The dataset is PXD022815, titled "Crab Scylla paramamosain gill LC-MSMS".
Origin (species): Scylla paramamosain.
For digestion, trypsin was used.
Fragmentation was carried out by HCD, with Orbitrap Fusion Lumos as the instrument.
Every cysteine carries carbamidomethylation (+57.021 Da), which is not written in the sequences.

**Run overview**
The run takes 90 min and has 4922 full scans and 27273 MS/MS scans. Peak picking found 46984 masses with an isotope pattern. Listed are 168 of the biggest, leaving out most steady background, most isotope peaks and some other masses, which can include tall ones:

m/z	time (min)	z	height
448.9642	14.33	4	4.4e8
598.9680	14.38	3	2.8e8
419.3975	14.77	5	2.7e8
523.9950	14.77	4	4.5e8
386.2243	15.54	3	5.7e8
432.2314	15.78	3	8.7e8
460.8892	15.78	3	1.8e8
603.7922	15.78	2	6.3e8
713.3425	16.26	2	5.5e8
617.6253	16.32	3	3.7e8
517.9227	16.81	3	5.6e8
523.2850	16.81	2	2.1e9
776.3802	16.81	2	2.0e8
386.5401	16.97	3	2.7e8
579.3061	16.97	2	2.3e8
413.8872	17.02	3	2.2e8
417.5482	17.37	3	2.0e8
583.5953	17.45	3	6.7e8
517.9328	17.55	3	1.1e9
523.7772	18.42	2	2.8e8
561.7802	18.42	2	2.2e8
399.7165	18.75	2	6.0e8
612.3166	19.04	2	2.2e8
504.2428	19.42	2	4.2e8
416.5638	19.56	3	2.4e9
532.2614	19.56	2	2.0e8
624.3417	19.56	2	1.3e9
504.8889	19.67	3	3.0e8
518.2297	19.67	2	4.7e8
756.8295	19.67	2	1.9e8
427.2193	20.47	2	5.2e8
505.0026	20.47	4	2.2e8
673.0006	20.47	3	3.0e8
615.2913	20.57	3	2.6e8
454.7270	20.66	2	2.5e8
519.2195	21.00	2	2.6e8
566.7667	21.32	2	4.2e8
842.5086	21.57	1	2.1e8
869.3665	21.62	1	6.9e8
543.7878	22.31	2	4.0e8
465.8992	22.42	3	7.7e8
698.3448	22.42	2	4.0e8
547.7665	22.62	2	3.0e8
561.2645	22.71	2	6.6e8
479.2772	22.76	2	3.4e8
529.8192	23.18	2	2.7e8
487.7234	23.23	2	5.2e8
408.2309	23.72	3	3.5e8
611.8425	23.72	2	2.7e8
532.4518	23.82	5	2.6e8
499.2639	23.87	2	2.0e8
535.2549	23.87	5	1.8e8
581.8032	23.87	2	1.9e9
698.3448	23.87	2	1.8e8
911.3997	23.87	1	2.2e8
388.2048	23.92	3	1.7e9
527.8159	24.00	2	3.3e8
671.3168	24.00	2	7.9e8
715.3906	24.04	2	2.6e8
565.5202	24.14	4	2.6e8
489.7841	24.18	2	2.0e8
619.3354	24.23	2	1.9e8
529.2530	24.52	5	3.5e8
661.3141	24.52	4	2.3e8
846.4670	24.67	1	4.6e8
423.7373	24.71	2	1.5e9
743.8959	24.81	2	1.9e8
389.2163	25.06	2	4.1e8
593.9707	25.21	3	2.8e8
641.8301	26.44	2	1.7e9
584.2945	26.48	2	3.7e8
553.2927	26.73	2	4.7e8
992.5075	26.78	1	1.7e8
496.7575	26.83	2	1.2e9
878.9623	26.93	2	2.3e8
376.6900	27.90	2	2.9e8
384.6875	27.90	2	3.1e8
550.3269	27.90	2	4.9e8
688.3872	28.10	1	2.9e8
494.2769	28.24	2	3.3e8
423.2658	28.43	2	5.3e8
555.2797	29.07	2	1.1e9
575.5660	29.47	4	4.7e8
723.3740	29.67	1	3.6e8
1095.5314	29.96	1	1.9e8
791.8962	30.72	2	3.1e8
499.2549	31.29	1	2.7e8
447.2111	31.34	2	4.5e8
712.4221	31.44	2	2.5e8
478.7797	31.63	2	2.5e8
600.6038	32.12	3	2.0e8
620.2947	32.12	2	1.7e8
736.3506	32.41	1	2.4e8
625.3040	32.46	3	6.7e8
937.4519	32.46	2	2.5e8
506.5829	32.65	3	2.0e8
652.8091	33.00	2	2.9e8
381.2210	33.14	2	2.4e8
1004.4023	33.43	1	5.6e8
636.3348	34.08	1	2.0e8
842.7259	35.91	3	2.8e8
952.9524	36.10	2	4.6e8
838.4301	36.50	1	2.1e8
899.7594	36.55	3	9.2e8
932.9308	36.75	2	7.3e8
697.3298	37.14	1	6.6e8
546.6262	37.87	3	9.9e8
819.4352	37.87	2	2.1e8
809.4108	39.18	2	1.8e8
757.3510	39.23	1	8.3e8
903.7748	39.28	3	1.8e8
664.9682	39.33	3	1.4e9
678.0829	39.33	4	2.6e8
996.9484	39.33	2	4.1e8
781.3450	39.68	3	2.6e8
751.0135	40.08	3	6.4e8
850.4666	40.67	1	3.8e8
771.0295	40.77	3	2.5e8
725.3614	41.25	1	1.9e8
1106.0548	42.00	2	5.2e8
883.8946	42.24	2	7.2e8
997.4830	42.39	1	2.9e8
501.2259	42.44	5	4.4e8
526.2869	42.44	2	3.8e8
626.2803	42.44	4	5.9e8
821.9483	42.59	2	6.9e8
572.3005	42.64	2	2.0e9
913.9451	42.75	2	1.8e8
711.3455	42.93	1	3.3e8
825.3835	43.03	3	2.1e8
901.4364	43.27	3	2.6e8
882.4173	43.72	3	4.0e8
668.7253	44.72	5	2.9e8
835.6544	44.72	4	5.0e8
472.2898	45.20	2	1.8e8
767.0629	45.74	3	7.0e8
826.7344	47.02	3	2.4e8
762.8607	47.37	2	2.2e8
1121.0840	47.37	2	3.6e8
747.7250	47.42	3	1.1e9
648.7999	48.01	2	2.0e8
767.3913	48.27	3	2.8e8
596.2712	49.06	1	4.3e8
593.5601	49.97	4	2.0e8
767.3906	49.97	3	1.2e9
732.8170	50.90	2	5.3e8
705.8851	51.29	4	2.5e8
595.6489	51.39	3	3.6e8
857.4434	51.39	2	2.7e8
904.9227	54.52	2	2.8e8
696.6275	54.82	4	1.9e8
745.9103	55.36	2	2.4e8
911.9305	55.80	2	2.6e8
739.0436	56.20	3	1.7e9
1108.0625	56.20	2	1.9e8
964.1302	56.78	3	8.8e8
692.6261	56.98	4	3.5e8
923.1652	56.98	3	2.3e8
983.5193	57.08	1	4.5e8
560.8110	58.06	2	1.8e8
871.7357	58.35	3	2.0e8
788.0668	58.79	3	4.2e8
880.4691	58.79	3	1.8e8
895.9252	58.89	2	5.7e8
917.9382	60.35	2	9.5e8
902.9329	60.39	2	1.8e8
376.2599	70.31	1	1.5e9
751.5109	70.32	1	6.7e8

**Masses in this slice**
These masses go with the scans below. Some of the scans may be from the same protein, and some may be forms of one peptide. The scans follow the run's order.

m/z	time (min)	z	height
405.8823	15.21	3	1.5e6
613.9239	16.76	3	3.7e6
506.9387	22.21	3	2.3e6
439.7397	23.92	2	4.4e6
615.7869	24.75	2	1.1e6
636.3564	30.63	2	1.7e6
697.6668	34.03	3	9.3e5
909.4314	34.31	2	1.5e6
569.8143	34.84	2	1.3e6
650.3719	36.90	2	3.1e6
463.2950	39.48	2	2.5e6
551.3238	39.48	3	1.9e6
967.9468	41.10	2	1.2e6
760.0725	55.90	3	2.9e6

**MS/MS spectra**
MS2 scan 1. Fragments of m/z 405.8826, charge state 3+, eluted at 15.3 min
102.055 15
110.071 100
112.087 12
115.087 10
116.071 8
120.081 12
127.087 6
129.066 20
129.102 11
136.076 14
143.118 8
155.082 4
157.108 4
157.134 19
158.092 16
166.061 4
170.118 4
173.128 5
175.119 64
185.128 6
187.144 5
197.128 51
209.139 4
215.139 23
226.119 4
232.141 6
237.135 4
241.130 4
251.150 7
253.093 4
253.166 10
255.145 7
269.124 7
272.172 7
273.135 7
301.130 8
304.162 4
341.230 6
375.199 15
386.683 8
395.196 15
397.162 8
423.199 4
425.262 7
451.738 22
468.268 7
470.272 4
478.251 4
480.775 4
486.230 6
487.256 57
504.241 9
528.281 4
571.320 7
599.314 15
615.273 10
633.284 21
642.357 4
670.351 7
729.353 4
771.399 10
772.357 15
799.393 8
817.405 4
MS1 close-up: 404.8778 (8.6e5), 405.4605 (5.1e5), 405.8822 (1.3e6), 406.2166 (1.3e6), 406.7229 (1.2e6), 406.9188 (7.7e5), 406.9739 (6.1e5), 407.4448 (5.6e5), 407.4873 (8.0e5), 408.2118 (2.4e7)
Ranking: {"EIALREEAER": "secure, 99%"}
Protein: Moesin/ezrin/radixin homolog 1 (O3P69_005045, A0AAW0U9Q2)
Marked peaks:
102.055 15 a1
110.071 100 n/a
112.087 12 immonium R-NH3
115.087 10 n/a
116.071 8 n/a
120.081 12 n/a
127.087 6 n/a
129.066 20 n/a
129.102 11 n/a
136.076 14 n/a
143.118 8 n/a
155.082 4 n/a
157.108 4 y1-H2O
157.134 19 n/a
158.092 16 y1-NH3
166.061 4 n/a
170.118 4 n/a
173.128 5 n/a
175.119 64 y1
185.128 6 n/a
187.144 5 n/a
197.128 51 n/a
209.139 4 n/a
215.139 23 a2
226.119 4 n/a
232.141 6 n/a
237.135 4 n/a
241.130 4 n/a
251.150 7 n/a
253.093 4 n/a
253.166 10 n/a
255.145 7 n/a
269.124 7 n/a
272.172 7 n/a
273.135 7 n/a
301.130 8 n/a
304.162 4 y2
341.230 6 int(ALR)
375.199 15 y3
386.683 8 y6-NH3 2+
395.196 15 y6 2+
397.162 8 n/a
423.199 4 n/a
425.262 7 n/a
451.738 22 y7 2+
468.268 7 n/a
470.272 4 int(ALRE)
478.251 4 y8-H2O 2+
480.775 4 n/a
486.230 6 y4-H2O
487.256 57 y8 2+
504.241 9 y4
528.281 4 int(LREE)
571.320 7 n/a
599.314 15 n/a
615.273 10 y5-H2O
633.284 21 y5
642.357 4 n/a
670.351 7 n/a
729.353 4 n/a
771.399 10 n/a
772.357 15 y6-NH3
799.393 8 n/a
817.405 4 n/a

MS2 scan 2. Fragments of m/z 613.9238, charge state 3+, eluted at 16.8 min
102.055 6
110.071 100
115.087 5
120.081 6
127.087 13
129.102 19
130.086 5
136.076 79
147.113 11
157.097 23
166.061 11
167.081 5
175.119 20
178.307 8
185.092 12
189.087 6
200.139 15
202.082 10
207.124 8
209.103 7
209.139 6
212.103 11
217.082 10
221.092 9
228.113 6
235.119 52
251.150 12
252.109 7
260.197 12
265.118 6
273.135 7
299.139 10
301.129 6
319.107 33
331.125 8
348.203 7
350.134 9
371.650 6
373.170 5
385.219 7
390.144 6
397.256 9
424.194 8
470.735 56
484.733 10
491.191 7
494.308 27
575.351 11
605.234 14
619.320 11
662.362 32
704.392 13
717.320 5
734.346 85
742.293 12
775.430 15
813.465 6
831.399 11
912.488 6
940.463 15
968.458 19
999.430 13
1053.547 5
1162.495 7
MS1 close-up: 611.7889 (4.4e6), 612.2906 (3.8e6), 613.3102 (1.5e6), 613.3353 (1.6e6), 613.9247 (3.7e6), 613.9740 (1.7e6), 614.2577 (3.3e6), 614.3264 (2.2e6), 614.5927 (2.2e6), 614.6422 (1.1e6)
Ranking: no confident match

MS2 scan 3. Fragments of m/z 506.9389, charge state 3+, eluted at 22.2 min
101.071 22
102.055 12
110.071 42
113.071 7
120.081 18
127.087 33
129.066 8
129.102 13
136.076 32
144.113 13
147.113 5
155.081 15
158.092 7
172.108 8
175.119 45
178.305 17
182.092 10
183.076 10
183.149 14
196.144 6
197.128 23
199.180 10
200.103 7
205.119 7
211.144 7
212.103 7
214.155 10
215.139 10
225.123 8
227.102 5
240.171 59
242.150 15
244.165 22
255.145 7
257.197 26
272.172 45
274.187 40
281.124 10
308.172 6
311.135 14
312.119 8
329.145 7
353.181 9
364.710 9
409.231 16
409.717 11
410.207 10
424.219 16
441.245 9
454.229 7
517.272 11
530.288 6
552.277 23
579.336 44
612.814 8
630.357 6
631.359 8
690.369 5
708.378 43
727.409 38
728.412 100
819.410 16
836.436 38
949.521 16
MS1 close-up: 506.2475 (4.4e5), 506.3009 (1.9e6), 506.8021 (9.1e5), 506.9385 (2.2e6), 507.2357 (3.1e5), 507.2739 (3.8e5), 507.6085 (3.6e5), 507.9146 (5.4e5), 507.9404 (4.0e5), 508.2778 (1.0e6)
Ranking: {"QAEIQIQEGLHPR": "secure, 99%"}
Protein: T-complex protein 1 subunit zeta (O3P69_000743, A0AAW0UQW5)
Marked peaks:
101.071 22 a1
102.055 12 immonium E
110.071 42 immonium H
113.071 7 n/a
120.081 18 n/a
127.087 33 n/a
129.066 8 n/a
129.102 13 n/a
136.076 32 n/a
144.113 13 n/a
147.113 5 n/a
155.081 15 n/a
158.092 7 y1-NH3
172.108 8 a2
175.119 45 y1
178.305 17 n/a
182.092 10 b2-H2O
183.076 10 b2-NH3
183.149 14 n/a
196.144 6 n/a
197.128 23 n/a
199.180 10 n/a
200.103 7 b2
205.119 7 y3 2+
211.144 7 n/a
212.103 7 n/a
214.155 10 int(IQ-CO)
215.139 10 n/a
225.123 8 n/a
227.102 5 n/a
240.171 59 n/a
242.150 15 int(IQ)
244.165 22 n/a
255.145 7 y2-NH3
257.197 26 n/a
272.172 45 y2
274.187 40 n/a
281.124 10 n/a
308.172 6 int(GLH)
311.135 14 b3-H2O
312.119 8 b3-NH3
329.145 7 b3
353.181 9 n/a
364.710 9 n/a
409.231 16 y3
409.717 11 y7-H2O 2+
410.207 10 y7-NH3 2+
424.219 16 b4-H2O
441.245 9 n/a
454.229 7 n/a
517.272 11 n/a
530.288 6 y9-H2O 2+
552.277 23 b5-H2O
579.336 44 y5
612.814 8 n/a
630.357 6 n/a
631.359 8 n/a
690.369 5 y6-H2O
708.378 43 y6
727.409 38 n/a
728.412 100 n/a
819.410 16 y7-NH3
836.436 38 y7
949.521 16 y8

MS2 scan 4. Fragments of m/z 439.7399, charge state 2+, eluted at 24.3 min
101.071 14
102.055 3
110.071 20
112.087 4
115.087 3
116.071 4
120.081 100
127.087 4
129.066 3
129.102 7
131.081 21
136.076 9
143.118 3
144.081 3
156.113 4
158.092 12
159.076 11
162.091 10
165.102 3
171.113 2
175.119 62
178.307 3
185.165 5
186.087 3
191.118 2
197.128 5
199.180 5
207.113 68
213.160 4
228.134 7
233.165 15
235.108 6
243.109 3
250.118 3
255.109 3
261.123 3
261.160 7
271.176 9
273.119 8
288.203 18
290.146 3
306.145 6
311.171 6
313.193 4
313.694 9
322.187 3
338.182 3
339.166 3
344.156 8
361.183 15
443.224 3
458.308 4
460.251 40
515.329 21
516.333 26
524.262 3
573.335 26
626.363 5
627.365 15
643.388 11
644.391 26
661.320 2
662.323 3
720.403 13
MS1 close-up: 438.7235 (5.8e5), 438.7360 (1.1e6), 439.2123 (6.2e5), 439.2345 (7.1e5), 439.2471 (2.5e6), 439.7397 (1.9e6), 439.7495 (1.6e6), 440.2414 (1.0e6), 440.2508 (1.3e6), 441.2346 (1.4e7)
Ranking: {"SAFLVADR": "secure, 99%"}
Protein: Heat shock protein 83 (O3P69_005598, L7UUR5)
Marked peaks:
101.071 14 n/a
102.055 3 n/a
110.071 20 n/a
112.087 4 immonium R-NH3
115.087 3 n/a
116.071 4 n/a
120.081 100 immonium F
127.087 4 n/a
129.066 3 n/a
129.102 7 n/a
131.081 21 a2
136.076 9 n/a
143.118 3 int(VA-CO)
144.081 3 n/a
156.113 4 n/a
158.092 12 y1-NH3
159.076 11 b2
162.091 10 n/a
165.102 3 n/a
171.113 2 int(VA)
175.119 62 y1
178.307 3 n/a
185.165 5 int(LV-CO)
186.087 3 n/a
191.118 2 n/a
197.128 5 n/a
199.180 5 n/a
207.113 68 n/a
213.160 4 int(LV)
228.134 7 n/a
233.165 15 int(FL-CO)
235.108 6 n/a
243.109 3 n/a
250.118 3 n/a
255.109 3 n/a
261.123 3 n/a
261.160 7 int(FL)
271.176 9 n/a
273.119 8 y2-NH3
288.203 18 n/a
290.146 3 y2
306.145 6 b3
311.171 6 n/a
313.193 4 n/a
313.694 9 n/a
322.187 3 n/a
338.182 3 n/a
339.166 3 n/a
344.156 8 y3-NH3
361.183 15 y3
443.224 3 y4-NH3
458.308 4 n/a
460.251 40 y4
515.329 21 n/a
516.333 26 n/a
524.262 3 n/a
573.335 26 y5
626.363 5 n/a
627.365 15 n/a
643.388 11 n/a
644.391 26 n/a
661.320 2 n/a
662.323 3 n/a
720.403 13 y6

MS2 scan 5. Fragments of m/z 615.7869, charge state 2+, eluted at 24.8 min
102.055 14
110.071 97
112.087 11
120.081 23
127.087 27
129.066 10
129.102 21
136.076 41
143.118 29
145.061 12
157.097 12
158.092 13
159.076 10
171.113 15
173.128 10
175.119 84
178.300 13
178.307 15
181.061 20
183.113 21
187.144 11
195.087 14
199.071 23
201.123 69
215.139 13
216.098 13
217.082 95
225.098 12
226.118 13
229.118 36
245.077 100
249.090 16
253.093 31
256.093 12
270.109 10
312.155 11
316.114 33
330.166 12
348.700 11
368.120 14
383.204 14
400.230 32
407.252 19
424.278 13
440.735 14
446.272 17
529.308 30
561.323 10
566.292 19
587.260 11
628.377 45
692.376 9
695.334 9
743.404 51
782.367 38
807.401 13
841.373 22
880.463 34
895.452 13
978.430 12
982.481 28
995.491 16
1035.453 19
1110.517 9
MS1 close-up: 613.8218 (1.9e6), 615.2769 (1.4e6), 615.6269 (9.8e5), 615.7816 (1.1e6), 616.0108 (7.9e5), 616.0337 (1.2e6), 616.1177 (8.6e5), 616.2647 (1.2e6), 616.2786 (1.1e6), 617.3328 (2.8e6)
Ranking: {"M(+15.99)TSLSEYVER": "secure, 99%"}
Protein: Heat shock protein 83 (O3P69_005598, L7UUR5)
Marked peaks:
102.055 14 immonium E
110.071 97 n/a
112.087 11 immonium R-NH3
120.081 23 n/a
127.087 27 n/a
129.066 10 n/a
129.102 21 n/a
136.076 41 immonium Y
143.118 29 n/a
145.061 12 n/a
157.097 12 n/a
158.092 13 y1-NH3
159.076 10 n/a
171.113 15 n/a
173.128 10 n/a
175.119 84 y1
178.300 13 n/a
178.307 15 n/a
181.061 20 n/a
183.113 21 n/a
187.144 11 n/a
195.087 14 n/a
199.071 23 n/a
201.123 69 n/a
215.139 13 n/a
216.098 13 n/a
217.082 95 n/a
225.098 12 n/a
226.118 13 n/a
229.118 36 n/a
245.077 100 n/a
249.090 16 b2
253.093 31 n/a
256.093 12 n/a
270.109 10 n/a
312.155 11 n/a
316.114 33 n/a
330.166 12 n/a
348.700 11 n/a
368.120 14 n/a
383.204 14 n/a
400.230 32 n/a
407.252 19 n/a
424.278 13 n/a
440.735 14 n/a
446.272 17 n/a
529.308 30 n/a
561.323 10 n/a
566.292 19 y4
587.260 11 n/a
628.377 45 n/a
692.376 9 n/a
695.334 9 y5
743.404 51 n/a
782.367 38 y6
807.401 13 n/a
841.373 22 n/a
880.463 34 n/a
895.452 13 y7
978.430 12 n/a
982.481 28 y8
995.491 16 n/a
1035.453 19 n/a
1110.517 9 n/a

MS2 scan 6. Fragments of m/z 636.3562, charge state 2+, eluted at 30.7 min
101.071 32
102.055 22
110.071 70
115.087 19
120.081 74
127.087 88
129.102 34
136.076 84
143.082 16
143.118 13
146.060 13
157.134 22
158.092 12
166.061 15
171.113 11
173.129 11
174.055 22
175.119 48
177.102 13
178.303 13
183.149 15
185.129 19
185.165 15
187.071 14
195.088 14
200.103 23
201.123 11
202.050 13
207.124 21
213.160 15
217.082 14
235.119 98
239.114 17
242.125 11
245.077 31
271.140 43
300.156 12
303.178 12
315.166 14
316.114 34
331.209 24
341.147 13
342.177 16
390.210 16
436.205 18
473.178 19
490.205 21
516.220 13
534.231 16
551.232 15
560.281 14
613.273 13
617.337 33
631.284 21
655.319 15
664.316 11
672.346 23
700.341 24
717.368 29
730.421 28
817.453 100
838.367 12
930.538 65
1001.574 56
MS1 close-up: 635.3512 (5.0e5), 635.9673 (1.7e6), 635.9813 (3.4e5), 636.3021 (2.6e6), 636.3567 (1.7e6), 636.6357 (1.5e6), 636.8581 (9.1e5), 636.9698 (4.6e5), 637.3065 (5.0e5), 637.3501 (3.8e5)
Ranking: {"AAQALSINISGAR": "secure, 99%"}
Protein: T-complex protein 1 subunit zeta (O3P69_000743, A0AAW0UQW5)
Marked peaks:
101.071 32 immonium Q
102.055 22 n/a
110.071 70 n/a
115.087 19 a2
120.081 74 n/a
127.087 88 n/a
129.102 34 n/a
136.076 84 n/a
143.082 16 b2
143.118 13 n/a
146.060 13 n/a
157.134 22 n/a
158.092 12 y1-NH3
166.061 15 n/a
171.113 11 n/a
173.129 11 n/a
174.055 22 n/a
175.119 48 y1
177.102 13 n/a
178.303 13 n/a
183.149 15 n/a
185.129 19 n/a
185.165 15 n/a
187.071 14 n/a
195.088 14 n/a
200.103 23 n/a
201.123 11 n/a
202.050 13 n/a
207.124 21 n/a
213.160 15 n/a
217.082 14 n/a
235.119 98 n/a
239.114 17 n/a
242.125 11 n/a
245.077 31 n/a
271.140 43 b3
300.156 12 n/a
303.178 12 y3
315.166 14 int(SIN)
316.114 34 n/a
331.209 24 n/a
341.147 13 n/a
342.177 16 b4
390.210 16 y4
436.205 18 n/a
473.178 19 n/a
490.205 21 n/a
516.220 13 n/a
534.231 16 n/a
551.232 15 n/a
560.281 14 n/a
613.273 13 n/a
617.337 33 y6
631.284 21 n/a
655.319 15 n/a
664.316 11 n/a
672.346 23 n/a
700.341 24 n/a
717.368 29 n/a
730.421 28 y7
817.453 100 y8
838.367 12 n/a
930.538 65 y9
1001.574 56 y10

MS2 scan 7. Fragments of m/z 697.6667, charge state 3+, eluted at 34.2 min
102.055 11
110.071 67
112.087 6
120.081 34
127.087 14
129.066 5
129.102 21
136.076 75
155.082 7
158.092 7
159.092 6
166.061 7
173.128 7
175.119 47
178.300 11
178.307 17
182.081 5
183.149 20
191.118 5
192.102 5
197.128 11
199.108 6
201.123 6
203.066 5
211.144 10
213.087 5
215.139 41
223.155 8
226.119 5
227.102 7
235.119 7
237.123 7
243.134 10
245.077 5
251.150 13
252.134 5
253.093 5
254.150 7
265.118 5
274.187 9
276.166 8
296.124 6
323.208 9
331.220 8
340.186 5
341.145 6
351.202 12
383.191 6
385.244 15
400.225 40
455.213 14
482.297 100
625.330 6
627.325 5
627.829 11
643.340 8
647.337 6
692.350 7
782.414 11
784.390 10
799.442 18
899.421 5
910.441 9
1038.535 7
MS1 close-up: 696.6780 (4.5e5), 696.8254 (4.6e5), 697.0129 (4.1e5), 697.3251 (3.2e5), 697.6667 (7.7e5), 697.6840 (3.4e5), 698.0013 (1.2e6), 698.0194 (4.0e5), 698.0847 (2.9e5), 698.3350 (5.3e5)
Ranking: {"ELYTSDEPIEDPIEERR": "probable, 90%"}
Protein: Moesin/ezrin/radixin homolog 1 (O3P69_005045, A0AAW0U9Q2)
Marked peaks:
102.055 11 a1
110.071 67 n/a
112.087 6 immonium R-NH3
120.081 34 n/a
127.087 14 n/a
129.066 5 n/a
129.102 21 n/a
136.076 75 immonium Y
155.082 7 n/a
158.092 7 y1-NH3
159.092 6 n/a
166.061 7 n/a
173.128 7 n/a
175.119 47 y1
178.300 11 n/a
178.307 17 n/a
182.081 5 n/a
183.149 20 n/a
191.118 5 n/a
192.102 5 n/a
197.128 11 n/a
199.108 6 n/a
201.123 6 n/a
203.066 5 n/a
211.144 10 n/a
213.087 5 n/a
215.139 41 a2
223.155 8 n/a
226.119 5 n/a
227.102 7 n/a
235.119 7 n/a
237.123 7 n/a
243.134 10 b2
245.077 5 n/a
251.150 13 n/a
252.134 5 n/a
253.093 5 n/a
254.150 7 n/a
265.118 5 n/a
274.187 9 n/a
276.166 8 n/a
296.124 6 n/a
323.208 9 n/a
331.220 8 y2
340.186 5 int(EPI)
341.145 6 n/a
351.202 12 n/a
383.191 6 n/a
385.244 15 n/a
400.225 40 y6 2+
455.213 14 int(DEPI)
482.297 100 n/a
625.330 6 int(PIEER)
627.325 5 y10 2+
627.829 11 n/a
643.340 8 n/a
647.337 6 n/a
692.350 7 n/a
782.414 11 y6-NH3
784.390 10 n/a
799.442 18 y6
899.421 5 n/a
910.441 9 n/a
1038.535 7 n/a

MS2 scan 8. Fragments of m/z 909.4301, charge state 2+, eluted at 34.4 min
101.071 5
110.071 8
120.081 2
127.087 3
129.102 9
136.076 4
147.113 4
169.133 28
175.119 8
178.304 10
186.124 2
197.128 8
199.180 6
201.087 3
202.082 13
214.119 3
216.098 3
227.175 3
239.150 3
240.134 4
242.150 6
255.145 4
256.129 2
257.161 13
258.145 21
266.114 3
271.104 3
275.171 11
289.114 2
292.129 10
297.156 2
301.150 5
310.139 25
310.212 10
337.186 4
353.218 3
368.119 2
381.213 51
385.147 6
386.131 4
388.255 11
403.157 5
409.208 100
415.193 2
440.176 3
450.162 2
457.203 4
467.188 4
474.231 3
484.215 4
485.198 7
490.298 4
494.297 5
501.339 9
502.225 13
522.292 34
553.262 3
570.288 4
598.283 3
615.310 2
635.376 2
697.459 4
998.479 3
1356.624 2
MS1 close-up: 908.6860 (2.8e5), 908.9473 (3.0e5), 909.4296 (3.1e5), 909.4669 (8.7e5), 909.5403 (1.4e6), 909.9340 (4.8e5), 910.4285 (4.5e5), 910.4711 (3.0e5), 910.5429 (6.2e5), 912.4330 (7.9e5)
Ranking: {"VSQFATADEYTDTTLR": "probable, 90%"}
Protein: Ig-like domain-containing protein (O3P69_017703, A0AAW0TXX7)
Marked peaks:
101.071 5 immonium Q
110.071 8 n/a
120.081 2 immonium F
127.087 3 n/a
129.102 9 n/a
136.076 4 immonium Y
147.113 4 n/a
169.133 28 n/a
175.119 8 y1
178.304 10 n/a
186.124 2 n/a
197.128 8 n/a
199.180 6 n/a
201.087 3 n/a
202.082 13 n/a
214.119 3 n/a
216.098 3 n/a
227.175 3 n/a
239.150 3 n/a
240.134 4 n/a
242.150 6 n/a
255.145 4 n/a
256.129 2 n/a
257.161 13 n/a
258.145 21 n/a
266.114 3 n/a
271.104 3 n/a
275.171 11 n/a
289.114 2 n/a
292.129 10 n/a
297.156 2 b3-H2O
301.150 5 n/a
310.139 25 n/a
310.212 10 n/a
337.186 4 n/a
353.218 3 n/a
368.119 2 n/a
381.213 51 n/a
385.147 6 n/a
386.131 4 n/a
388.255 11 n/a
403.157 5 n/a
409.208 100 n/a
415.193 2 n/a
440.176 3 n/a
450.162 2 n/a
457.203 4 n/a
467.188 4 n/a
474.231 3 n/a
484.215 4 n/a
485.198 7 n/a
490.298 4 y4
494.297 5 n/a
501.339 9 n/a
502.225 13 n/a
522.292 34 n/a
553.262 3 n/a
570.288 4 n/a
598.283 3 n/a
615.310 2 n/a
635.376 2 n/a
697.459 4 n/a
998.479 3 y8
1356.624 2 y12

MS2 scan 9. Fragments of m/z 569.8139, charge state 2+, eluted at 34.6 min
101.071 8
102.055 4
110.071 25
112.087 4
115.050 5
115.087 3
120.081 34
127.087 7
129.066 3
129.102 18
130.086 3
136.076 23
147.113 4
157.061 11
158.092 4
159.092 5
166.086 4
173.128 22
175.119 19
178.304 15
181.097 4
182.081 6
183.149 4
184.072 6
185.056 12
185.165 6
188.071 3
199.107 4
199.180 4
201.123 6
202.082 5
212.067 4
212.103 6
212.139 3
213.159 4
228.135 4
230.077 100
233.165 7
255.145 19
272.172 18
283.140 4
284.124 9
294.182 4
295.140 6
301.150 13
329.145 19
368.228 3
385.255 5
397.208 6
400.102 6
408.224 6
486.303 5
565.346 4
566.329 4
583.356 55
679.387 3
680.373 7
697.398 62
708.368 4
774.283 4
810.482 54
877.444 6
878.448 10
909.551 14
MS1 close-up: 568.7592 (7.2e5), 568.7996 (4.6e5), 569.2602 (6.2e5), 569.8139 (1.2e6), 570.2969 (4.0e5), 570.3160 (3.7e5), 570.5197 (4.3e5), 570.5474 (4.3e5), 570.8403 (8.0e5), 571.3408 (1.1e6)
Ranking: {"AGEALAPPVSAR": "uncertain, 60%", "none of these": "uncertain, 40%"}
Protein: Uncharacterized protein (O3P69_019941, A0AAW0SII8), if the peptide is right
Marked peaks:
101.071 8 a2
102.055 4 immonium E
110.071 25 n/a
112.087 4 immonium R-NH3
115.050 5 n/a
115.087 3 n/a
120.081 34 n/a
127.087 7 n/a
129.066 3 b2
129.102 18 n/a
130.086 3 n/a
136.076 23 n/a
147.113 4 n/a
157.061 11 n/a
158.092 4 y1-NH3
159.092 5 n/a
166.086 4 n/a
173.128 22 n/a
175.119 19 y1
178.304 15 n/a
181.097 4 n/a
182.081 6 n/a
183.149 4 n/a
184.072 6 n/a
185.056 12 n/a
185.165 6 n/a
188.071 3 n/a
199.107 4 n/a
199.180 4 n/a
201.123 6 n/a
202.082 5 n/a
212.067 4 n/a
212.103 6 n/a
212.139 3 n/a
213.159 4 n/a
228.135 4 n/a
230.077 100 n/a
233.165 7 n/a
255.145 19 n/a
272.172 18 n/a
283.140 4 n/a
284.124 9 n/a
294.182 4 int(PPV)
295.140 6 n/a
301.150 13 a4
329.145 19 b4
368.228 3 n/a
385.255 5 n/a
397.208 6 n/a
400.102 6 n/a
408.224 6 n/a
486.303 5 n/a
565.346 4 n/a
566.329 4 n/a
583.356 55 n/a
679.387 3 y7-H2O
680.373 7 y7-NH3
697.398 62 y7
708.368 4 n/a
774.283 4 n/a
810.482 54 y8
877.444 6 n/a
878.448 10 n/a
909.551 14 n/a

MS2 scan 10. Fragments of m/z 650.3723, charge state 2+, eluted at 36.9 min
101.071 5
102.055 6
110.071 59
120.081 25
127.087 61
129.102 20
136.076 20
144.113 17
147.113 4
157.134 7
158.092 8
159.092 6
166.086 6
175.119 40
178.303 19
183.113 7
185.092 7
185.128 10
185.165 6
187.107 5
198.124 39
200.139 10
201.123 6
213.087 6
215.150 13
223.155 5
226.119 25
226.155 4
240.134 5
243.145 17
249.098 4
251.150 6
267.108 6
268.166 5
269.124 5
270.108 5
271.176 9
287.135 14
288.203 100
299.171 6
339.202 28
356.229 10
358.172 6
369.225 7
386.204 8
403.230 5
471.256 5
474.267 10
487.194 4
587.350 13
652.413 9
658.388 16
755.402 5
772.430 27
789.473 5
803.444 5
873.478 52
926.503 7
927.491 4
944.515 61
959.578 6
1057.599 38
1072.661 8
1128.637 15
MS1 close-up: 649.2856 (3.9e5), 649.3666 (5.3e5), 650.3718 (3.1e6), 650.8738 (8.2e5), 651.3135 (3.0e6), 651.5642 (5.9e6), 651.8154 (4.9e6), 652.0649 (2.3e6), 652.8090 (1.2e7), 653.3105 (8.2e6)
Ranking: {"K(+43.01)ALATNALADLR": "uncertain, 45%", "(+43.01)-KALATNALADLR": "uncertain, 40%"}
Protein: Laminin subunit beta-1 (O3P69_007682, A0AAW0UY27)
Marked peaks under the best match:
101.071 5 n/a
102.055 6 n/a
110.071 59 n/a
120.081 25 n/a
127.087 61 n/a
129.102 20 n/a
136.076 20 n/a
144.113 17 a1
147.113 4 n/a
157.134 7 int(AL-CO)
158.092 8 y1-NH3
159.092 6 n/a
166.086 6 n/a
175.119 40 y1
178.303 19 n/a
183.113 7 n/a
185.092 7 n/a
185.128 10 int(AL)
185.165 6 n/a
187.107 5 n/a
198.124 39 n/a
200.139 10 n/a
201.123 6 n/a
213.087 6 n/a
215.150 13 a2
223.155 5 n/a
226.119 25 b2-NH3
226.155 4 n/a
240.134 5 n/a
243.145 17 b2
249.098 4 n/a
251.150 6 n/a
267.108 6 n/a
268.166 5 n/a
269.124 5 int(ATN-H2O)
270.108 5 n/a
271.176 9 y2-NH3
287.135 14 int(ATN)
288.203 100 y2
299.171 6 int(NAL)
339.202 28 b3-NH3
356.229 10 b3
358.172 6 int(ATNA)
369.225 7 n/a
386.204 8 y3-NH3
403.230 5 y3
471.256 5 n/a
474.267 10 y4
487.194 4 n/a
587.350 13 y5
652.413 9 n/a
658.388 16 y6
755.402 5 y7-NH3
772.430 27 y7
789.473 5 n/a
803.444 5 n/a
873.478 52 y8
926.503 7 y9-H2O
927.491 4 y9-NH3
944.515 61 y9
959.578 6 n/a
1057.599 38 y10
1072.661 8 n/a
1128.637 15 y11

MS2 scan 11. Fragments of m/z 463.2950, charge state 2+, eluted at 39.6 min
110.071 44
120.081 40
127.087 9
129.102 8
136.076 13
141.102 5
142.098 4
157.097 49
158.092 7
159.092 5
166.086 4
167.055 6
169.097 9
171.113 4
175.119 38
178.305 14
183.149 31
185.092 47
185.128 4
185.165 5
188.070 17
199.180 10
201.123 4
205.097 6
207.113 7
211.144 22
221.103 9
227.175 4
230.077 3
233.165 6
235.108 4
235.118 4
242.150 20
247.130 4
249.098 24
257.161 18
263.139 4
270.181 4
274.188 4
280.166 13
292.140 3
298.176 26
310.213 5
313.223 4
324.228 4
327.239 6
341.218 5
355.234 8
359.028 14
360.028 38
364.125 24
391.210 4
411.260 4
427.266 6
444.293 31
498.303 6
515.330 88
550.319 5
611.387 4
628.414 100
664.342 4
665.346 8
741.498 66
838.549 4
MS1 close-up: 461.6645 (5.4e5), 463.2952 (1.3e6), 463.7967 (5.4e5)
Ranking: {"SPLLAGLVR": "secure, 99%"}
Protein: FAS1 domain-containing protein (O3P69_007594, A0AAW0V1C4)
Marked peaks:
110.071 44 n/a
120.081 40 n/a
127.087 9 n/a
129.102 8 n/a
136.076 13 n/a
141.102 5 n/a
142.098 4 n/a
157.097 49 a2
158.092 7 y1-NH3
159.092 5 n/a
166.086 4 n/a
167.055 6 n/a
169.097 9 n/a
171.113 4 int(GL)
175.119 38 y1
178.305 14 n/a
183.149 31 int(PL-CO)
185.092 47 b2
185.128 4 int(LA)
185.165 5 n/a
188.070 17 n/a
199.180 10 int(LL-CO)
201.123 4 n/a
205.097 6 n/a
207.113 7 n/a
211.144 22 int(PL)
221.103 9 n/a
227.175 4 int(LL)
230.077 3 n/a
233.165 6 n/a
235.108 4 n/a
235.118 4 n/a
242.150 20 int(LAG)
247.130 4 n/a
249.098 24 n/a
257.161 18 y2-NH3
263.139 4 n/a
270.181 4 a3
274.188 4 y2
280.166 13 b3-H2O
292.140 3 n/a
298.176 26 b3
310.213 5 n/a
313.223 4 n/a
324.228 4 int(PLL)
327.239 6 n/a
341.218 5 int(AGLV)
355.234 8 int(LLAG)
359.028 14 n/a
360.028 38 n/a
364.125 24 n/a
391.210 4 n/a
411.260 4 b4
427.266 6 y4-NH3
444.293 31 y4
498.303 6 y5-NH3
515.330 88 y5
550.319 5 n/a
611.387 4 y6-NH3
628.414 100 y6
664.342 4 n/a
665.346 8 n/a
741.498 66 y7
838.549 4 y8

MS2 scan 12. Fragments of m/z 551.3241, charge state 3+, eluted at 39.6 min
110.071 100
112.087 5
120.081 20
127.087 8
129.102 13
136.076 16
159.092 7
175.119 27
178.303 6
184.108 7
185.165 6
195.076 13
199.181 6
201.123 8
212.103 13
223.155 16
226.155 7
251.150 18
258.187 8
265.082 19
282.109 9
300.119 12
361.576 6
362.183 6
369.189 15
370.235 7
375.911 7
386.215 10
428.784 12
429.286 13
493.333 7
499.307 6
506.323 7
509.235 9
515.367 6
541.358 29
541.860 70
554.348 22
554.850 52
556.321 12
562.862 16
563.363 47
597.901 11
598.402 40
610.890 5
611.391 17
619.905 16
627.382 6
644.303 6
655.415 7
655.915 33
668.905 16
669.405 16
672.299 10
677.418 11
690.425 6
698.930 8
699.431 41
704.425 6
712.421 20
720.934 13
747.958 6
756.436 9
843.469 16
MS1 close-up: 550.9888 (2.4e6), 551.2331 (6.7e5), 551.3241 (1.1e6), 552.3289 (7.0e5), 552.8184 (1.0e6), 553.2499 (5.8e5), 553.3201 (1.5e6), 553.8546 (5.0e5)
Ranking: unknown

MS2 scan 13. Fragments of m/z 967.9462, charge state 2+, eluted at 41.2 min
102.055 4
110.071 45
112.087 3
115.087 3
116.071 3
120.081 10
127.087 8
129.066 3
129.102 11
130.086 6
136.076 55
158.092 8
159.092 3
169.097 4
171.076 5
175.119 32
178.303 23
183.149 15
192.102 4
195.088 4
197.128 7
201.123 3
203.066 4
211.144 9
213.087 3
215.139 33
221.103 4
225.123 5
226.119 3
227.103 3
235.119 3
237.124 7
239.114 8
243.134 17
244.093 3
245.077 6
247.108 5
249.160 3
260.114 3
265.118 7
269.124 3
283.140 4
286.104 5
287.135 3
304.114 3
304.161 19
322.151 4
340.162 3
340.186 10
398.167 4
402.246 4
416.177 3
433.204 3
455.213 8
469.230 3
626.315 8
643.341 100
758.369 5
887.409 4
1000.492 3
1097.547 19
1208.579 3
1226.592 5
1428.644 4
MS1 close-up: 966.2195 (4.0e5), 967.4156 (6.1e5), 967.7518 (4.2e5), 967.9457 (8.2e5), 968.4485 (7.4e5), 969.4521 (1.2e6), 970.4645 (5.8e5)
Against scan 7, this peptide measures about 156.10 Da lighter. Shared peaks include scan 7's b2 and y1. Moved by the same mass: that scan's y6 to 643.341 (y5 here).
Ranking: {"ELYTSDEPIEDPIEER": "secure, 99%"}
Protein: Moesin/ezrin/radixin homolog 1 (O3P69_005045, A0AAW0U9Q2)
Marked peaks:
102.055 4 a1
110.071 45 n/a
112.087 3 immonium R-NH3
115.087 3 n/a
116.071 3 n/a
120.081 10 n/a
127.087 8 n/a
129.066 3 n/a
129.102 11 n/a
130.086 6 n/a
136.076 55 immonium Y
158.092 8 y1-NH3
159.092 3 n/a
169.097 4 n/a
171.076 5 n/a
175.119 32 y1
178.303 23 n/a
183.149 15 int(PI-CO)
192.102 4 n/a
195.088 4 n/a
197.128 7 n/a
201.123 3 n/a
203.066 4 int(SD)
211.144 9 int(PI)
213.087 3 int(DP)
215.139 33 a2
221.103 4 n/a
225.123 5 b2-H2O
226.119 3 n/a
227.103 3 int(EP)
235.119 3 n/a
237.124 7 int(YT-CO)
239.114 8 n/a
243.134 17 b2
244.093 3 n/a
245.077 6 int(DE)
247.108 5 int(YT-H2O)
249.160 3 n/a
260.114 3 n/a
265.118 7 int(YT)
269.124 3 n/a
283.140 4 n/a
286.104 5 int(TSD-H2O)
287.135 3 y2-NH3
304.114 3 int(TSD)
304.161 19 y2
322.151 4 n/a
340.162 3 n/a
340.186 10 int(EPI)
398.167 4 n/a
402.246 4 n/a
416.177 3 y3-NH3
433.204 3 y3
455.213 8 int(DEPI)
469.230 3 int(EPIE)
626.315 8 y5-NH3
643.341 100 y5
758.369 5 y6
887.409 4 y7
1000.492 3 y8
1097.547 19 y9
1208.579 3 y10-H2O
1226.592 5 y10
1428.644 4 y12

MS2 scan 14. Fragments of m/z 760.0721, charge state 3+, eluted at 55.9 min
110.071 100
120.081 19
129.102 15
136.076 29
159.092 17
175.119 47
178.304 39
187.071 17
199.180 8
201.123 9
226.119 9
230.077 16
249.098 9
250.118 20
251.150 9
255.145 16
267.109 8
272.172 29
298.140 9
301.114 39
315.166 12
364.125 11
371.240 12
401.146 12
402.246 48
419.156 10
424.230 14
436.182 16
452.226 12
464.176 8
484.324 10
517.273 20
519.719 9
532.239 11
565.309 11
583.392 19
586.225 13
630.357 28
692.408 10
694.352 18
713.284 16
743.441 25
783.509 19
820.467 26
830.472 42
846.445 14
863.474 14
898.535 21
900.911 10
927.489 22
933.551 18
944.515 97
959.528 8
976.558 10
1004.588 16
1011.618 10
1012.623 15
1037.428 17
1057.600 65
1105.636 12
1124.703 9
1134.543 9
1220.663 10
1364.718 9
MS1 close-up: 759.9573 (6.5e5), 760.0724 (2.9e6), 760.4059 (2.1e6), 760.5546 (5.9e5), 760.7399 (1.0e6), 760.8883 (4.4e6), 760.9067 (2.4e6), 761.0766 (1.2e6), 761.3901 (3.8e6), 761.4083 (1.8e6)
Ranking: {"SNAHTDSPSASVLIDSIVLVPR": "probable, 90%"}
Protein: Laminin subunit beta-1 (O3P69_007682, A0AAW0UY27)
Marked peaks:
110.071 100 immonium H
120.081 19 n/a
129.102 15 n/a
136.076 29 n/a
159.092 17 n/a
175.119 47 y1
178.304 39 n/a
187.071 17 n/a
199.180 8 n/a
201.123 9 n/a
226.119 9 n/a
230.077 16 n/a
249.098 9 n/a
250.118 20 n/a
251.150 9 n/a
255.145 16 y2-NH3
267.109 8 n/a
272.172 29 y2
298.140 9 n/a
301.114 39 n/a
315.166 12 n/a
364.125 11 n/a
371.240 12 y3
401.146 12 n/a
402.246 48 n/a
419.156 10 n/a
424.230 14 n/a
436.182 16 n/a
452.226 12 n/a
464.176 8 n/a
484.324 10 y4
517.273 20 n/a
519.719 9 n/a
532.239 11 n/a
565.309 11 n/a
583.392 19 y5
586.225 13 n/a
630.357 28 n/a
692.408 10 n/a
694.352 18 n/a
713.284 16 b7
743.441 25 n/a
783.509 19 y7
820.467 26 n/a
830.472 42 n/a
846.445 14 n/a
863.474 14 n/a
898.535 21 y8
900.911 10 n/a
927.489 22 n/a
933.551 18 n/a
944.515 97 n/a
959.528 8 n/a
976.558 10 n/a
1004.588 16 n/a
1011.618 10 y9
1012.623 15 n/a
1037.428 17 b11-H2O
1057.600 65 n/a
1105.636 12 n/a
1124.703 9 y10
1134.543 9 n/a
1220.663 10 n/a
1364.718 9 n/a
Apparently also in the isolation window: ADNYLNSLIDNIR (2+), giving b2 = 187.071, b3 = 301.114, y3 = 402.246, b4 = 464.176, y4 = 517.273, y5 = 630.357, y6 = 743.441, y7 = 830.472, y8 = 944.515, y9 = 1057.600, y10 = 1220.663

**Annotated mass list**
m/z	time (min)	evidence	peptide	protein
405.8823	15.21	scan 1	EIALREEAER	Moesin/ezrin/radixin homolog 1 (A0AAW0U9Q2)
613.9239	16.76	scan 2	not assigned	-
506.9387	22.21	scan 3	QAEIQIQEGLHPR	T-complex protein 1 subunit zeta (A0AAW0UQW5)
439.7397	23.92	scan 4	SAFLVADR	Heat shock protein 83 (L7UUR5)
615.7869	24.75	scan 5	M(+15.99)TSLSEYVER	Heat shock protein 83 (L7UUR5)
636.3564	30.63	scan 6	AAQALSINISGAR	T-complex protein 1 subunit zeta (A0AAW0UQW5)
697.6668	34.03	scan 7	ELYTSDEPIEDPIEERR	Moesin/ezrin/radixin homolog 1 (A0AAW0U9Q2)
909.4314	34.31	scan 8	VSQFATADEYTDTTLR	Ig-like domain-containing protein (A0AAW0TXX7)
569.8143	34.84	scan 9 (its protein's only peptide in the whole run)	AGEALAPPVSAR (uncertain)	Uncharacterized protein (A0AAW0SII8), if the peptide is right (rests on one peptide)
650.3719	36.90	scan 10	K(+43.01)ALATNALADLR (site uncertain)	Laminin subunit beta-1 (A0AAW0UY27)
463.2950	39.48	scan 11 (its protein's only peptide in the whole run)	SPLLAGLVR	FAS1 domain-containing protein (A0AAW0V1C4) (rests on one peptide)
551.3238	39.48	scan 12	not assigned	-
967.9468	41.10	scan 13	ELYTSDEPIEDPIEER	Moesin/ezrin/radixin homolog 1 (A0AAW0U9Q2)
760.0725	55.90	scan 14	SNAHTDSPSASVLIDSIVLVPR	Laminin subunit beta-1 (A0AAW0UY27)

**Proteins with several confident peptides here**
- Scans 1, 7 and 13: 3 peptides of Moesin/ezrin/radixin homolog 1 (O3P69_005045, A0AAW0U9Q2). These scans cover residues 438-447 and 600-616 of its 684 residues.
- Scans 3 and 6: 2 peptides of T-complex protein 1 subunit zeta (O3P69_000743, A0AAW0UQW5). These scans cover residues 16-28 and 105-117 of its 531 residues.
- Scans 4 and 5: 2 peptides of Heat shock protein 83 (O3P69_005598, L7UUR5). These scans cover residues 205-212 and 521-530 of its 790 residues.
- Scans 10 and 14: 2 peptides of Laminin subunit beta-1 (O3P69_007682, A0AAW0UY27). These scans cover residues 1055-1076 and 1647-1658 of its 2149 residues.